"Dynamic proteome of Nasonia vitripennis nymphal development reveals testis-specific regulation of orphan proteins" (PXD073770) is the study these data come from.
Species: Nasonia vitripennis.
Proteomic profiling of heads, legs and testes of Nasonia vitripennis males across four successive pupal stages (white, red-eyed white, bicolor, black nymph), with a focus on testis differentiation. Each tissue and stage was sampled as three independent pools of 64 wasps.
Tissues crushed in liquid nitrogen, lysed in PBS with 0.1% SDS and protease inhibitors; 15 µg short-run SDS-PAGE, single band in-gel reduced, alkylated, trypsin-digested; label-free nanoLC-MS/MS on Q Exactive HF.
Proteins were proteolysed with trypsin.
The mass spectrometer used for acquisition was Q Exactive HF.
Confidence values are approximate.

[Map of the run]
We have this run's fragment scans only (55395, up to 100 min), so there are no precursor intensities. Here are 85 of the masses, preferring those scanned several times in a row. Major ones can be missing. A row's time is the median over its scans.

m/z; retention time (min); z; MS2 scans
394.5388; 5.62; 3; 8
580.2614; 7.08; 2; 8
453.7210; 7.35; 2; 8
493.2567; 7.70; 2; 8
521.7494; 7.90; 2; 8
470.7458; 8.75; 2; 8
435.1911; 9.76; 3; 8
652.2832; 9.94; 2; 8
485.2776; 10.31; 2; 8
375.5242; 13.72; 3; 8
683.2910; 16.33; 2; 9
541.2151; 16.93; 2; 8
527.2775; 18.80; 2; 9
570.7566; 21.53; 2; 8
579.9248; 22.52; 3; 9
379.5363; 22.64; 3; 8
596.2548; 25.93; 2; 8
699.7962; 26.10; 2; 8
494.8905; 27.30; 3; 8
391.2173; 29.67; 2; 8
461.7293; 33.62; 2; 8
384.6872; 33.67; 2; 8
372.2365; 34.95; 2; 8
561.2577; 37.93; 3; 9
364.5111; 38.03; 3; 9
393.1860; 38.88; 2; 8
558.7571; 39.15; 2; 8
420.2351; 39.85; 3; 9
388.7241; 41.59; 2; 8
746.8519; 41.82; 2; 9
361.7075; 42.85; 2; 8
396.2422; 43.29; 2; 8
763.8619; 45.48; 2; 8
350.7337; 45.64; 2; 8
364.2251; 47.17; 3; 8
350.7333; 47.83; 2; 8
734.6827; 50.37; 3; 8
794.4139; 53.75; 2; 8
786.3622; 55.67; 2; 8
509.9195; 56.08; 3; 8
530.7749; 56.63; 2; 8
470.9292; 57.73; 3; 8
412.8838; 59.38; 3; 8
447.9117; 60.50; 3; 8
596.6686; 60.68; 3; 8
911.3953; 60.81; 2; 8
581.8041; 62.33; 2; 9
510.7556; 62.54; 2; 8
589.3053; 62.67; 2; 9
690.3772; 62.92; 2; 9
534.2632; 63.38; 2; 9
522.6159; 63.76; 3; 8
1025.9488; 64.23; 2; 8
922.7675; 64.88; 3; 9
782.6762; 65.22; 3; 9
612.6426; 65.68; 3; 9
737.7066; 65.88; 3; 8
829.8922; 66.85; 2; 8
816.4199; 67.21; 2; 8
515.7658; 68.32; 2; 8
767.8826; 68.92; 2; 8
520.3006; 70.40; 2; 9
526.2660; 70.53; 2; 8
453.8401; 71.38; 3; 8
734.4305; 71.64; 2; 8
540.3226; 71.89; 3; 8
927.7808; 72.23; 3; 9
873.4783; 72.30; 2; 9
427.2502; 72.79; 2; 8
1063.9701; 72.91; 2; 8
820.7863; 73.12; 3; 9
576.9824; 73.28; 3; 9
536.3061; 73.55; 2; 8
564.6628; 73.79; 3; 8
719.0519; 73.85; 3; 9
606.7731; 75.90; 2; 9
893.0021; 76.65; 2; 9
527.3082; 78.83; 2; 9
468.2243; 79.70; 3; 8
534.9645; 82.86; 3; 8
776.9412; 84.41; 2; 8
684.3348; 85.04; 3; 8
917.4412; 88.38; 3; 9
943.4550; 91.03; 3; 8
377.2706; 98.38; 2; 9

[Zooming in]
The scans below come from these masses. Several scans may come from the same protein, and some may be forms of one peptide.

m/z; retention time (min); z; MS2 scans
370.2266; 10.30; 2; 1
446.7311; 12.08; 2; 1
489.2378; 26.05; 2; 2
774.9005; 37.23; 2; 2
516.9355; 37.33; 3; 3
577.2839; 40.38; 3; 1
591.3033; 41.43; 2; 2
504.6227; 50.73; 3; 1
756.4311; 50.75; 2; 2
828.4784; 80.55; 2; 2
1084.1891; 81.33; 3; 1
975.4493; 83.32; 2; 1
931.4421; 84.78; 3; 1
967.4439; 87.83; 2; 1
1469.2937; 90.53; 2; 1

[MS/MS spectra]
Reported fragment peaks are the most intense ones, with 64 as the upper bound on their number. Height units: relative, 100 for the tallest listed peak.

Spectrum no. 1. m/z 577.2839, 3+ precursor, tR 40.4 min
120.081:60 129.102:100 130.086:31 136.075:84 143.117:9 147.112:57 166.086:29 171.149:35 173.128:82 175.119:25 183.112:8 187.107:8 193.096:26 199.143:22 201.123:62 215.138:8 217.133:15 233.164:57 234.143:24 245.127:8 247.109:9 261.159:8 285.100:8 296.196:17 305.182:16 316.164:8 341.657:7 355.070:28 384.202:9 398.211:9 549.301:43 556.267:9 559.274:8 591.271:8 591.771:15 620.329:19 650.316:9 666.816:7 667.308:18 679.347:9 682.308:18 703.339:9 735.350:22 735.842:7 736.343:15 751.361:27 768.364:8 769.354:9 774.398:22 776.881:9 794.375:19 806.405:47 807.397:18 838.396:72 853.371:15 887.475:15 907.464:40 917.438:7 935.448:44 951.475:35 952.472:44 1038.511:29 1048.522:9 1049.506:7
Possible sequences:
* LFHM(ox)HLEGEAPFASK - firm, 99%
Assigned peaks:
120.081: imm. F
129.102: y1-H2O
130.086: y1-NH3
147.112: y1
233.164: a2
234.143: y2
261.159: b2
305.182: y3
316.164: int. APF
341.657: b5(2+)
398.211: b3
549.301: y5
591.271: b10(2+)
620.329: y6
666.816: y12(2+)
682.308: b5
703.339: y13-CH4SO(2+)
735.350: y13(2+)
806.405: y8
917.438: y9-H2O
935.448: y9
1048.522: y10

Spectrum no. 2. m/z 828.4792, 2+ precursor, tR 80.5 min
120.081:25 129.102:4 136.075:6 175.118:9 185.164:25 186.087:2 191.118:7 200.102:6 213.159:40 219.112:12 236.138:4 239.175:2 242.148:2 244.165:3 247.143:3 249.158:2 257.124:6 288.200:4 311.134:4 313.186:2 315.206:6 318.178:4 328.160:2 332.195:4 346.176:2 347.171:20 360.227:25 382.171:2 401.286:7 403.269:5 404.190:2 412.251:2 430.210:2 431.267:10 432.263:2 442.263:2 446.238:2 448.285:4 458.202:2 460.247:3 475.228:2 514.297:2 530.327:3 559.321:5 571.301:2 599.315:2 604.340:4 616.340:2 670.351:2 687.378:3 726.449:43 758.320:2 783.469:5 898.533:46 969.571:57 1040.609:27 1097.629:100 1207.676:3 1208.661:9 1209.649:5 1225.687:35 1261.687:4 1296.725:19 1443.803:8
Possible sequences:
* LVFAQGAAATPVELLR - firm, 99%
Assigned peaks:
120.081: imm. F
175.118: y1
185.164: a2
186.087: int. QG
191.118: int. FA-CO
200.102: int. AQ
213.159: b2
219.112: int. FA
247.143: int. VF
257.124: int. AQG
288.200: y2
318.178: int. VFA
328.160: int. AQGA
347.171: int. FAQ
360.227: b3
401.286: y3
403.269: a4
404.190: int. FAQG
431.267: b4
446.238: int. VFAQ
530.327: y4
559.321: b5
599.315: b6-NH3
604.340: y12-H2O(2+)
616.340: b6
670.351: b7-NH3
687.378: b7
726.449: y6
898.533: y8
969.571: y9
1040.609: y10
1097.629: y11
1207.676: y12-H2O
1208.661: y12-NH3
1225.687: y12
1296.725: y13
1443.803: y14

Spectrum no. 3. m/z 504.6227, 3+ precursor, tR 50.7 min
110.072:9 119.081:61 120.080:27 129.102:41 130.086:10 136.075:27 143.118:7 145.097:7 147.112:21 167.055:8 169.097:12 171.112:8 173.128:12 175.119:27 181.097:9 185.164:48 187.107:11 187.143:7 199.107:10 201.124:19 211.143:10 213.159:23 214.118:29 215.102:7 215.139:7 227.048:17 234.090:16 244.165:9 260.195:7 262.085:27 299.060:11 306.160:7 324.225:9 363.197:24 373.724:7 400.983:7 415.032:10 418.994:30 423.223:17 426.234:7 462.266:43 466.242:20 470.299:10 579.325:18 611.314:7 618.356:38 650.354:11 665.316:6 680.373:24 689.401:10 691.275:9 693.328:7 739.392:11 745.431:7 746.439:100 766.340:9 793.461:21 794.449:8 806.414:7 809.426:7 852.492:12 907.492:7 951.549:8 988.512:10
Possible sequences:
* IVPTLNQGAGVVTSR - firm, 99%
Assigned peaks:
175.119: y1
185.164: a2
213.159: b2
363.197: y3
426.234: int. PTLN
462.266: y4
611.314: int. PTLNQG
618.356: y6
650.354: y13(2+)
988.512: y10
Likely co-fragmented peptide: VNLTIGAYR [z=2] - b2 214.118, y4 466.242, y5 579.325, y6 680.373, y7 793.461, y8 907.492

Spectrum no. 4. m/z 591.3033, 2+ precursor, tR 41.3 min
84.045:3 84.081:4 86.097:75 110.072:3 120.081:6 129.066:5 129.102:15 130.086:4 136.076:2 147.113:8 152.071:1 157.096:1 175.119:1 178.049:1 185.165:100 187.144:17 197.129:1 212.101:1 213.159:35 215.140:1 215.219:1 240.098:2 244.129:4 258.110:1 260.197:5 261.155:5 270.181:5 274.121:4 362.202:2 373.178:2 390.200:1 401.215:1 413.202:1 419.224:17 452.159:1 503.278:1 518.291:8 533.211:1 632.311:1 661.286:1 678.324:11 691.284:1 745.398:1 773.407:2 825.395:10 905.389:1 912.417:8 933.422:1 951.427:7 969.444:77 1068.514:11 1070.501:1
Possible sequences:
* IVGSFC(cam)VGTNK - firm, 99%
Assigned peaks:
84.081: imm. K-NH3
86.097: imm. L/I
120.081: imm. F
129.102: y1-H2O
130.086: y1-NH3
147.113: y1
157.096: int. VG
185.165: a2
213.159: b2
244.129: y2-NH3
261.155: y2
270.181: b3
362.202: y3
401.215: y4-H2O
413.202: y7(2+)
419.224: y4
452.159: int. GSFC(cam)
518.291: y5
678.324: y6
825.395: y7
912.417: y8
951.427: y9-H2O
969.444: y9
1068.514: y10

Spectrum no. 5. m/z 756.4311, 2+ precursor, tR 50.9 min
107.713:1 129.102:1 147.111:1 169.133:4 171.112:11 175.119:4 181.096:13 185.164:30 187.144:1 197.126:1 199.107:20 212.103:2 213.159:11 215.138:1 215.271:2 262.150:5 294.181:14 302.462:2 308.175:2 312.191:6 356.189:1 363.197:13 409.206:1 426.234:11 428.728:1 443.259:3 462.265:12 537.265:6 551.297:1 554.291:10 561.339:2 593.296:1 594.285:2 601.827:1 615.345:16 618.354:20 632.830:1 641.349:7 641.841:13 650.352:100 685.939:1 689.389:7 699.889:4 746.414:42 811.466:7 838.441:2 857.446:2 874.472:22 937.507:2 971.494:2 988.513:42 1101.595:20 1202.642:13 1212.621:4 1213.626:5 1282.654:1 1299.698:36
Same neutral mass as scan 3, in a different charge state and at about the same time. The peaks in common include that scan's b2, y1, y3, y4, y6, y10 and y13(2+).
Possible sequences:
* IVPTLNQGAGVVTSR - firm, 99%
Assigned peaks:
169.133: int. VP-CO
171.112: int. PT-CO
175.119: y1
181.096: int. PT-H2O
185.164: a2
187.144: int. TL-CO
197.126: int. VP
199.107: int. PT
213.159: b2
215.138: int. TL
262.150: y2
294.181: int. PTL-H2O
312.191: int. PTL
356.189: int. LNQ
363.197: y3
426.234: int. PTLN
462.265: y4
551.297: y11(2+)
554.291: int. PTLNQ
561.339: y5
601.827: y12(2+)
618.354: y6
641.349: y13-H2O(2+)
641.841: y13-NH3(2+)
650.352: y13(2+)
689.389: y7
699.889: y14(2+)
746.414: y8
857.446: y9-NH3
874.472: y9
971.494: y10-NH3
988.513: y10
1101.595: y11
1202.642: y12
1299.698: y13

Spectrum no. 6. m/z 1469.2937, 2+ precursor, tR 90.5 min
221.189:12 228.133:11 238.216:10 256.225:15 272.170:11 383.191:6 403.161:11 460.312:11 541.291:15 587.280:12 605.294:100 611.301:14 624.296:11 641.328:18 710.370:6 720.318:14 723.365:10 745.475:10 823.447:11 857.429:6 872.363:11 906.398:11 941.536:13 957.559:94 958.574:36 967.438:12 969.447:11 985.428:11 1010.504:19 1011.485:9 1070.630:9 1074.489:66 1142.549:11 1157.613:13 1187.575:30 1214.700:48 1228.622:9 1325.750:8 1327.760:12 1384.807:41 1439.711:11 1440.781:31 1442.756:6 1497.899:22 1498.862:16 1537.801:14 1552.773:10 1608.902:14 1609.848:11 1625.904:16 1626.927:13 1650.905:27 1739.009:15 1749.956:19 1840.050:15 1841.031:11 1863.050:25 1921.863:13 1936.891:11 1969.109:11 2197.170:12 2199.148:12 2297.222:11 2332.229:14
Possible sequences:
* NIADNLVDNGATLQLGIGSIPDATLSLLK via the M+1 peak - fair, 65%
* NIADNLVDNGATLQ(deam)LGIGSIPDATLSLLK - speculative, 10%
* NIADNLVDN(deam)GATLQLGIGSIPDATLSLLK - speculative, 5%
* other - speculative, 20%
Assigned peaks (top candidate):
228.133: b2
460.312: y4
624.296: b6-NH3
641.328: b6
723.365: b7-NH3
745.475: y7
957.559: y9
969.447: b9
1070.630: y10
1214.700: y12
1327.760: y13
1384.807: y14
1439.711: b14
1497.899: y15
1552.773: b15
1608.902: y16-NH3
1609.848: b16
1625.904: y16
1739.009: y17
1840.050: y18
2197.170: y22

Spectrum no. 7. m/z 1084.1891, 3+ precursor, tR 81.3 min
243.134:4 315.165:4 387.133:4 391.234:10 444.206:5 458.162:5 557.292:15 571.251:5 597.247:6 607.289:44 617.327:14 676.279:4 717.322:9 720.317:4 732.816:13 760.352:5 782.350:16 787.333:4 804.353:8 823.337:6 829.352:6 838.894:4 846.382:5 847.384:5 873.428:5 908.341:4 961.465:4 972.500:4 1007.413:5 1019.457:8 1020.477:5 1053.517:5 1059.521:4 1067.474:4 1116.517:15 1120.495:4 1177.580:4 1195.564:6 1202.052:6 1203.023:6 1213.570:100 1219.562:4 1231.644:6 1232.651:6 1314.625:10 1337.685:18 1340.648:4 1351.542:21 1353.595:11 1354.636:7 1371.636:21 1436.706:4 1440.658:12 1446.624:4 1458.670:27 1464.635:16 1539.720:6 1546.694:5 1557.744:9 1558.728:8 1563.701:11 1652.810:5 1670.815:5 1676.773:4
Possible sequences: not identified

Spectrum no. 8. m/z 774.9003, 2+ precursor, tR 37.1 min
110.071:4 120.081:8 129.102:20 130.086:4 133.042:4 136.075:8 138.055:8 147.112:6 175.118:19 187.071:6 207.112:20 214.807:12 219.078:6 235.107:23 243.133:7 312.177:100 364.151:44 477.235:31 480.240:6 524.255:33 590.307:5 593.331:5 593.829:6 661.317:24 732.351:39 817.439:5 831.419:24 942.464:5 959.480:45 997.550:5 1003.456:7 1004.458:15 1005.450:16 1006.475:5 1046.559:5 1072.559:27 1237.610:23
Possible sequences:
* AYELIQVAHPDHR - firm, 99%
Assigned peaks:
110.071: imm. H
136.075: imm. Y
175.118: y1
207.112: a2
235.107: b2
243.133: int. EL
312.177: y2
364.151: b3
477.235: b4
480.240: y8(2+)
524.255: y4
590.307: b5
593.331: y10(2+)
593.829: y10(2+) isotope
661.317: y5
732.351: y6
817.439: b7
831.419: y7
942.464: y8-NH3
959.480: y8
1072.559: y9
1237.610: b11

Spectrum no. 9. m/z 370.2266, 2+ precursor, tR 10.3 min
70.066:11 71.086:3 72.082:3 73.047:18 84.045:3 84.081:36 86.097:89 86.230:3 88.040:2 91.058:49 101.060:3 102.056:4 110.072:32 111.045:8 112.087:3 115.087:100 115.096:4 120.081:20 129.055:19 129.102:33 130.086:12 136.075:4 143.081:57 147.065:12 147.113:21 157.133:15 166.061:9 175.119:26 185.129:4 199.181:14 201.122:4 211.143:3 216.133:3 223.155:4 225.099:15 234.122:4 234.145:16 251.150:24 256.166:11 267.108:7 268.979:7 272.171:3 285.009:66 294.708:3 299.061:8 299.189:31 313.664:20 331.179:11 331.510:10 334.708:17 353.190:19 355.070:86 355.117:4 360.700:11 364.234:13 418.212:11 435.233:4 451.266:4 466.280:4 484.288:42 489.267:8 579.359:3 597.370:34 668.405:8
Possible sequences:
* AALIHSK - firm, 99%
Assigned peaks:
84.081: imm. K-NH3
86.097: imm. L/I
110.072: imm. H
115.087: a2
129.102: y1-H2O
130.086: y1-NH3
143.081: b2
147.113: y1
157.133: int. AL-CO
185.129: int. AL
216.133: y2-H2O
223.155: int. IH-CO
225.099: int. HS
234.145: y2
251.150: int. IH
256.166: b3
299.189: y5(2+)
334.708: y6(2+)
353.190: y3-H2O
364.234: int. LIH
451.266: int. LIHS
466.280: y4-H2O
484.288: y4
579.359: y5-H2O
597.370: y5
668.405: y6

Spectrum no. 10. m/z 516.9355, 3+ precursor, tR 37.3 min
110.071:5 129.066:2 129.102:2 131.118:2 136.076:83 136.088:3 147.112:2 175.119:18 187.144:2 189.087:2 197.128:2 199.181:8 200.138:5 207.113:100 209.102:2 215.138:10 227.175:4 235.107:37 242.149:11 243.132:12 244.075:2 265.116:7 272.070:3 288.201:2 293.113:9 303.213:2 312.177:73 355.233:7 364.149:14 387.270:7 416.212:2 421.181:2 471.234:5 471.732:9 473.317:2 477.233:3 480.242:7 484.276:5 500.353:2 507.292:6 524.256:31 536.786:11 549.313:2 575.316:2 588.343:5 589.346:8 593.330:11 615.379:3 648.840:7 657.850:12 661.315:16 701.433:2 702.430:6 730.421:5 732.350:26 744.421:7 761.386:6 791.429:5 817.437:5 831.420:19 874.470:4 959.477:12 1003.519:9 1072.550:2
The same neutral mass as scan 8, in a different charge state and at about the same time. Shared peaks include scan 8's y2, y4, y5, y6, y7, y8, y8(2+) and y10(2+).
Possible sequences:
* AYELIQVAHPDHR - firm, 99%
Assigned peaks:
110.071: imm. H
136.076: imm. Y
175.119: y1
199.181: int. LI-CO
207.113: a2
209.102: int. AH
215.138: int. EL-CO
227.175: int. LI
235.107: b2
242.149: int. IQ
243.132: int. EL
265.116: int. YE-CO
293.113: int. YE
312.177: y2
355.233: int. LIQ
364.149: b3
416.212: y7(2+)
421.181: int. AHPD
471.234: y8-H2O(2+)
471.732: y8-NH3(2+)
477.233: b4
480.242: y8(2+)
484.276: int. ELIQ
524.256: y4
536.786: y9(2+)
593.330: y10(2+)
648.840: y11-H2O(2+)
657.850: y11(2+)
661.315: y5
732.350: y6
817.437: b7
831.420: y7
959.477: y8

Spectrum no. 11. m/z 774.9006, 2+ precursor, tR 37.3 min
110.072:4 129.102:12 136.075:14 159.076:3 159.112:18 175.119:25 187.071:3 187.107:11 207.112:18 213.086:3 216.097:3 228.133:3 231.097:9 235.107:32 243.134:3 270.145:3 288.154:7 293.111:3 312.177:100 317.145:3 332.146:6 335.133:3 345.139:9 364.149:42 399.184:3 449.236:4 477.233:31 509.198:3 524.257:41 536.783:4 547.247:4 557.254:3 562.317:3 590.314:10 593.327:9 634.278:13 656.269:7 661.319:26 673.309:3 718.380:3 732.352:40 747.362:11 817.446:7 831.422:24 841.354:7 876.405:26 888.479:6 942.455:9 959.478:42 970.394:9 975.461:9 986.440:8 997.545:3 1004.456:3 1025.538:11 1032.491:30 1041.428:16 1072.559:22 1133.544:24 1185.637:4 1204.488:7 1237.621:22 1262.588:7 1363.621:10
Same precursor as scan 8 and at about the same time. The peaks in common include that scan's y2, y4, y5, y6, y7, y8, y9 and y10(2+).
Possible sequences:
* AYELIQVAHPDHR - firm, 99%
Assigned peaks:
110.072: imm. H
136.075: imm. Y
175.119: y1
207.112: a2
213.086: int. PD
228.133: int. QV
235.107: b2
243.134: int. EL
293.111: int. YE
312.177: y2
364.149: b3
449.236: a4
477.233: b4
524.257: y4
536.783: y9(2+)
590.314: b5
593.327: y10(2+)
661.319: y5
718.380: b6
732.352: y6
817.446: b7
831.422: y7
888.479: b8
942.455: y8-NH3
959.478: y8
997.545: a9
1025.538: b9
1072.559: y9
1185.637: y10
1237.621: b11
Likely co-fragmented peptide: SVTETGVELSNEER [z=2] - b2 187.107, b3 288.154, y4 547.247, y5 634.278, y6 747.362, y7 876.405, y9 1032.491, y10 1133.544, y11 1262.588

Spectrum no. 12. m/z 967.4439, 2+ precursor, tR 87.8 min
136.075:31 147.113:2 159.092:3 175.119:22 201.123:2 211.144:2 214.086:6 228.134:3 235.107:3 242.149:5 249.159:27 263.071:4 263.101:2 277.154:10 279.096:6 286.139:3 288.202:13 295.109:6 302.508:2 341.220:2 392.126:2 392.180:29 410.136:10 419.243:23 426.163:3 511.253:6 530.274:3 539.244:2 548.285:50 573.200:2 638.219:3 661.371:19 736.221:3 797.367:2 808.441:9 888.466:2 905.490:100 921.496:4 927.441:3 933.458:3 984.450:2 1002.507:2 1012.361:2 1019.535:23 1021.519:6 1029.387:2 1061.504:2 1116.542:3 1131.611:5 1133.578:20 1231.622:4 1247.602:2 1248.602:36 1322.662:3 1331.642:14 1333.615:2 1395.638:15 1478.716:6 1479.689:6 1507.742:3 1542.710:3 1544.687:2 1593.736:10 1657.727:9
Possible sequences:
* LYDFM(ox)DNNPFIEMLR - firm, 99%
Assigned peaks:
136.075: imm. Y
175.119: y1
235.107: int. DF-CO
249.159: a2
263.071: int. M(ox)D
263.101: int. DF
277.154: b2
279.096: int. YD
288.202: y2
295.109: int. FM(ox)
392.180: b3
410.136: int. DFM(ox)
419.243: y3
426.163: int. YDF
511.253: a4
530.274: y4-H2O
539.244: b4
548.285: y4
573.200: int. YDFM(ox)
661.371: y5
808.441: y6
888.466: y7-NH3
905.490: y7
1002.507: y8-NH3
1012.361: b8-NH3
1019.535: y8
1029.387: b8
1116.542: y9-NH3
1133.578: y9
1248.602: y10
1331.642: y11-CH4SO
1395.638: y11
1478.716: y12-CH4SO
1542.710: y12
1593.736: y13-CH4SO
1657.727: y13

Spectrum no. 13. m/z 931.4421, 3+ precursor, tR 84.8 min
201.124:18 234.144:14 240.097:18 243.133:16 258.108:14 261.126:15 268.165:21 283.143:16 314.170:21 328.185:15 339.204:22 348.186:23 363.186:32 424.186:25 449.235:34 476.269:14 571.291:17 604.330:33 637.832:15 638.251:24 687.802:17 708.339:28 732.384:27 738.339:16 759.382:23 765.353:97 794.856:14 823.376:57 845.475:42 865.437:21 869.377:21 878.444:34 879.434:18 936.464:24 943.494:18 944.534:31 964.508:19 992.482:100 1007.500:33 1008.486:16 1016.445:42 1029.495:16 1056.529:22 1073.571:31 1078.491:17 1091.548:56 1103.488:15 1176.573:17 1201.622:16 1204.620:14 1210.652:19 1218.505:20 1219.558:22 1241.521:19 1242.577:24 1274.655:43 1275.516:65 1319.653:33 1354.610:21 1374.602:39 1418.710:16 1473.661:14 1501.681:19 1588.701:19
Possible sequences:
* DLGVHSEMFSDGVVDLVNLGC(cam)VTNSK - firm, 99%
Assigned peaks:
201.124: a2
234.144: y2
314.170: int. VVD
328.185: int. VDL
348.186: y3
449.235: y4
687.802: b13(2+)
708.339: y6
738.339: b7
765.353: y7
794.856: b15(2+)
869.377: b8
878.444: y8
992.482: y9
1016.445: b9
1091.548: y10
1103.488: b10
1204.620: y11
1218.505: b11
1275.516: b12
1319.653: y12
1374.602: b13
1418.710: y13
1473.661: b14
1588.701: b15

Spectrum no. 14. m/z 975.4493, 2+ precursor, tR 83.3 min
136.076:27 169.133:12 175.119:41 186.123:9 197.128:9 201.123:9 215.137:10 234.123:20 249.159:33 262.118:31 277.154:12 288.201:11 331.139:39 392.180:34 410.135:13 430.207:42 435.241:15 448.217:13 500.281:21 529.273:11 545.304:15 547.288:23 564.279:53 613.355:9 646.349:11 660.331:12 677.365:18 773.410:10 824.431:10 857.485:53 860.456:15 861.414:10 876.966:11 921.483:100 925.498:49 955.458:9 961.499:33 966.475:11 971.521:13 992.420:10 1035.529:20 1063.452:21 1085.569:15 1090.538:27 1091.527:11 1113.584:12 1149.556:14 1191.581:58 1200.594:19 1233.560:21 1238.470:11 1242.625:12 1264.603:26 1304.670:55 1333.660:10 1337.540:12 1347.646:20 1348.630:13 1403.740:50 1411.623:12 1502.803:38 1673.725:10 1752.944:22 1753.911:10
Compared with scan 12, this peptide measures about 16.01 Da heavier. Recurring here: scan 12's b2, b3, y1 and y2. Moved by the same mass: that scan's y7 to 921.483, y8 to 1035.529, y10 to 1264.603, y11 to 1411.623, y13 to 1673.725.
Possible sequences:
* LYDFM(ox)DNNPFIEM(ox)LR - good, 90%
Assigned peaks:
136.076: imm. Y
175.119: y1
249.159: a2
277.154: b2
288.201: y2
392.180: b3
410.135: int. DFM(ox)
435.241: y3
500.281: y4-CH4SO
564.279: y4
660.331: y5-NH3
677.365: y5
824.431: y6
857.485: y7-CH4SO
921.483: y7
1035.529: y8
1085.569: y9-CH4SO
1149.556: y9
1200.594: y10-CH4SO
1264.603: y10
1411.623: y11
1673.725: y13

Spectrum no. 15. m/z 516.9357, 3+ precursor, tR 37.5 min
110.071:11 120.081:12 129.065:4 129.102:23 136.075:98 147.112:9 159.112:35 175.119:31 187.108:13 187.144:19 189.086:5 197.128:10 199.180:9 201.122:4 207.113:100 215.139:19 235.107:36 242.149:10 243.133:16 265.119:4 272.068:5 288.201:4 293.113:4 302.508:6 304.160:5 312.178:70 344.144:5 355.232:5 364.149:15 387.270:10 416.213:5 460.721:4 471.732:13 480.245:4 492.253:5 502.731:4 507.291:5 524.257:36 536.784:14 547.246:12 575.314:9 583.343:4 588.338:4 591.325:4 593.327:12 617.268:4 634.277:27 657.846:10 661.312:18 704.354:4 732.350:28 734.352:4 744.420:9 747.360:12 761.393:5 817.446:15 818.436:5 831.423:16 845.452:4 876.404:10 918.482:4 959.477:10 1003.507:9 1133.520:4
Same precursor as scan 10 and at about the same time. The peaks in common include scan 10's y6, y7, y7(2+), y8, y8(2+), y9(2+), y10(2+) and y11(2+).
Possible sequences:
* AYELIQVAHPDHR - firm, 99%
Assigned peaks:
110.071: imm. H
136.075: imm. Y
175.119: y1
207.113: a2
215.139: int. EL-CO
235.107: b2
242.149: int. IQ
243.133: int. EL
265.119: int. YE-CO
293.113: int. YE
312.178: y2
355.232: int. LIQ
364.149: b3
416.213: y7(2+)
471.732: y8-NH3(2+)
480.245: y8(2+)
524.257: y4
536.784: y9(2+)
593.327: y10(2+)
657.846: y11(2+)
661.312: y5
732.350: y6
817.446: b7
831.423: y7
959.477: y8

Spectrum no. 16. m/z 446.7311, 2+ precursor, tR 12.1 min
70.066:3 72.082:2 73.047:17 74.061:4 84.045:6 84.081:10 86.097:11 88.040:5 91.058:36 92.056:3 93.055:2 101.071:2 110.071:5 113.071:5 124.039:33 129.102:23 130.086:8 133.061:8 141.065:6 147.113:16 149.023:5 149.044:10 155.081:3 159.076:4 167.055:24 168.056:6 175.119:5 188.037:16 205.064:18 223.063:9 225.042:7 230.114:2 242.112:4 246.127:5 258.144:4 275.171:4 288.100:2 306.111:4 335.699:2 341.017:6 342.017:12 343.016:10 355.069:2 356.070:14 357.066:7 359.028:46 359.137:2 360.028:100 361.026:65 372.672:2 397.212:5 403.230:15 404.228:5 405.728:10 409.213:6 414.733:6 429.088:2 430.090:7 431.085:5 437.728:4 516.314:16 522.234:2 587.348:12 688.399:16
Possible sequences:
* GM(ox)TALGAQK - firm, 99%
Assigned peaks:
74.061: imm. T
84.045: imm. Q-NH3
84.081: imm. K-NH3
86.097: imm. L/I
101.071: imm. Q
129.102: y1-H2O
130.086: y1-NH3
141.065: b2-CH4SO
147.113: y1
205.064: b2
242.112: b3-CH4SO
258.144: y2-NH3
275.171: y2
288.100: b3-H2O
306.111: b3
335.699: y7-H2O(2+)
359.137: b4-H2O
403.230: y4
409.213: y8-H2O(2+)
414.733: precursor-CH4SO(2+)
437.728: precursor-H2O(2+)
516.314: y5
587.348: y6
688.399: y7

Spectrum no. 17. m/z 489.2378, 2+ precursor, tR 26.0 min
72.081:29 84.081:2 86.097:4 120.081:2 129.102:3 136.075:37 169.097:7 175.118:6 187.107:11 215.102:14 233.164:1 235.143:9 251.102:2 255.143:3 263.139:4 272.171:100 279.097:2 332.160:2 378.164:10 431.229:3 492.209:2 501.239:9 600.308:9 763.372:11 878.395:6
Possible sequences:
* VDYVNDPR - firm, 99%
Assigned peaks:
72.081: imm. V
136.075: imm. Y
175.118: y1
187.107: a2
215.102: b2
235.143: int. YV-CO
251.102: int. DY-CO
255.143: y2-NH3
263.139: int. YV
272.171: y2
279.097: int. DY
378.164: b3
492.209: int. DYVN
501.239: y4
600.308: y5
763.372: y6
878.395: y7

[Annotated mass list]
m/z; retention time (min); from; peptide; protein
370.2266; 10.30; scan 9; AALIHSK; Acetyl-CoA hydrolase (A0A7M7QU47)
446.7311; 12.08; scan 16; GM(ox)TALGAQK; Acetyl-CoA hydrolase (A0A7M7QU47)
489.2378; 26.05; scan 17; VDYVNDPR; Acetyl-CoA hydrolase (A0A7M7QU47)
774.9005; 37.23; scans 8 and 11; AYELIQVAHPDHR; Acetyl-CoA hydrolase (A0A7M7QU47)
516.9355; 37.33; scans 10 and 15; AYELIQVAHPDHR; Acetyl-CoA hydrolase (A0A7M7QU47)
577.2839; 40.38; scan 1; LFHM(ox)HLEGEAPFASK; Acetyl-CoA hydrolase (A0A7M7QU47)
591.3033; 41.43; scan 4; IVGSFC(cam)VGTNK; Acetyl-CoA hydrolase (A0A7M7QU47)
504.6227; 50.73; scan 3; IVPTLNQGAGVVTSR; Acetyl-CoA hydrolase (A0A7M7QU47)
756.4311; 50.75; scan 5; IVPTLNQGAGVVTSR; Acetyl-CoA hydrolase (A0A7M7QU47)
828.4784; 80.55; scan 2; LVFAQGAAATPVELLR; Acetyl-CoA hydrolase (A0A7M7QU47)
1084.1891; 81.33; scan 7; not assigned; -
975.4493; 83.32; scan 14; LYDFM(ox)DNNPFIEM(ox)LR; Acetyl-CoA hydrolase (A0A7M7QU47)
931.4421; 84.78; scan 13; DLGVHSEMFSDGVVDLVNLGC(cam)VTNSK; Acetyl-CoA hydrolase (A0A7M7QU47)
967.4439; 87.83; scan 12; LYDFM(ox)DNNPFIEMLR; Acetyl-CoA hydrolase (A0A7M7QU47)
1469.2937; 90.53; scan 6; NIADNLVDNGATLQLGIGSIPDATLSLLK via the M+1 peak (uncertain); Acetyl-CoA hydrolase (A0A7M7QU47), if the peptide is right

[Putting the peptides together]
- Scans 1, 2, 3, 4, 5, 8, 9, 10, 11, 12, 13, 14, 15, 16 and 17: 10 peptides of Acetyl-CoA hydrolase (A0A7M7QU47). These scans cover residues 65-89, 96-110, 184-190, 274-299, 307-340, 411-425 and 449-461 of its 481 residues. Scan 6 may belong here too.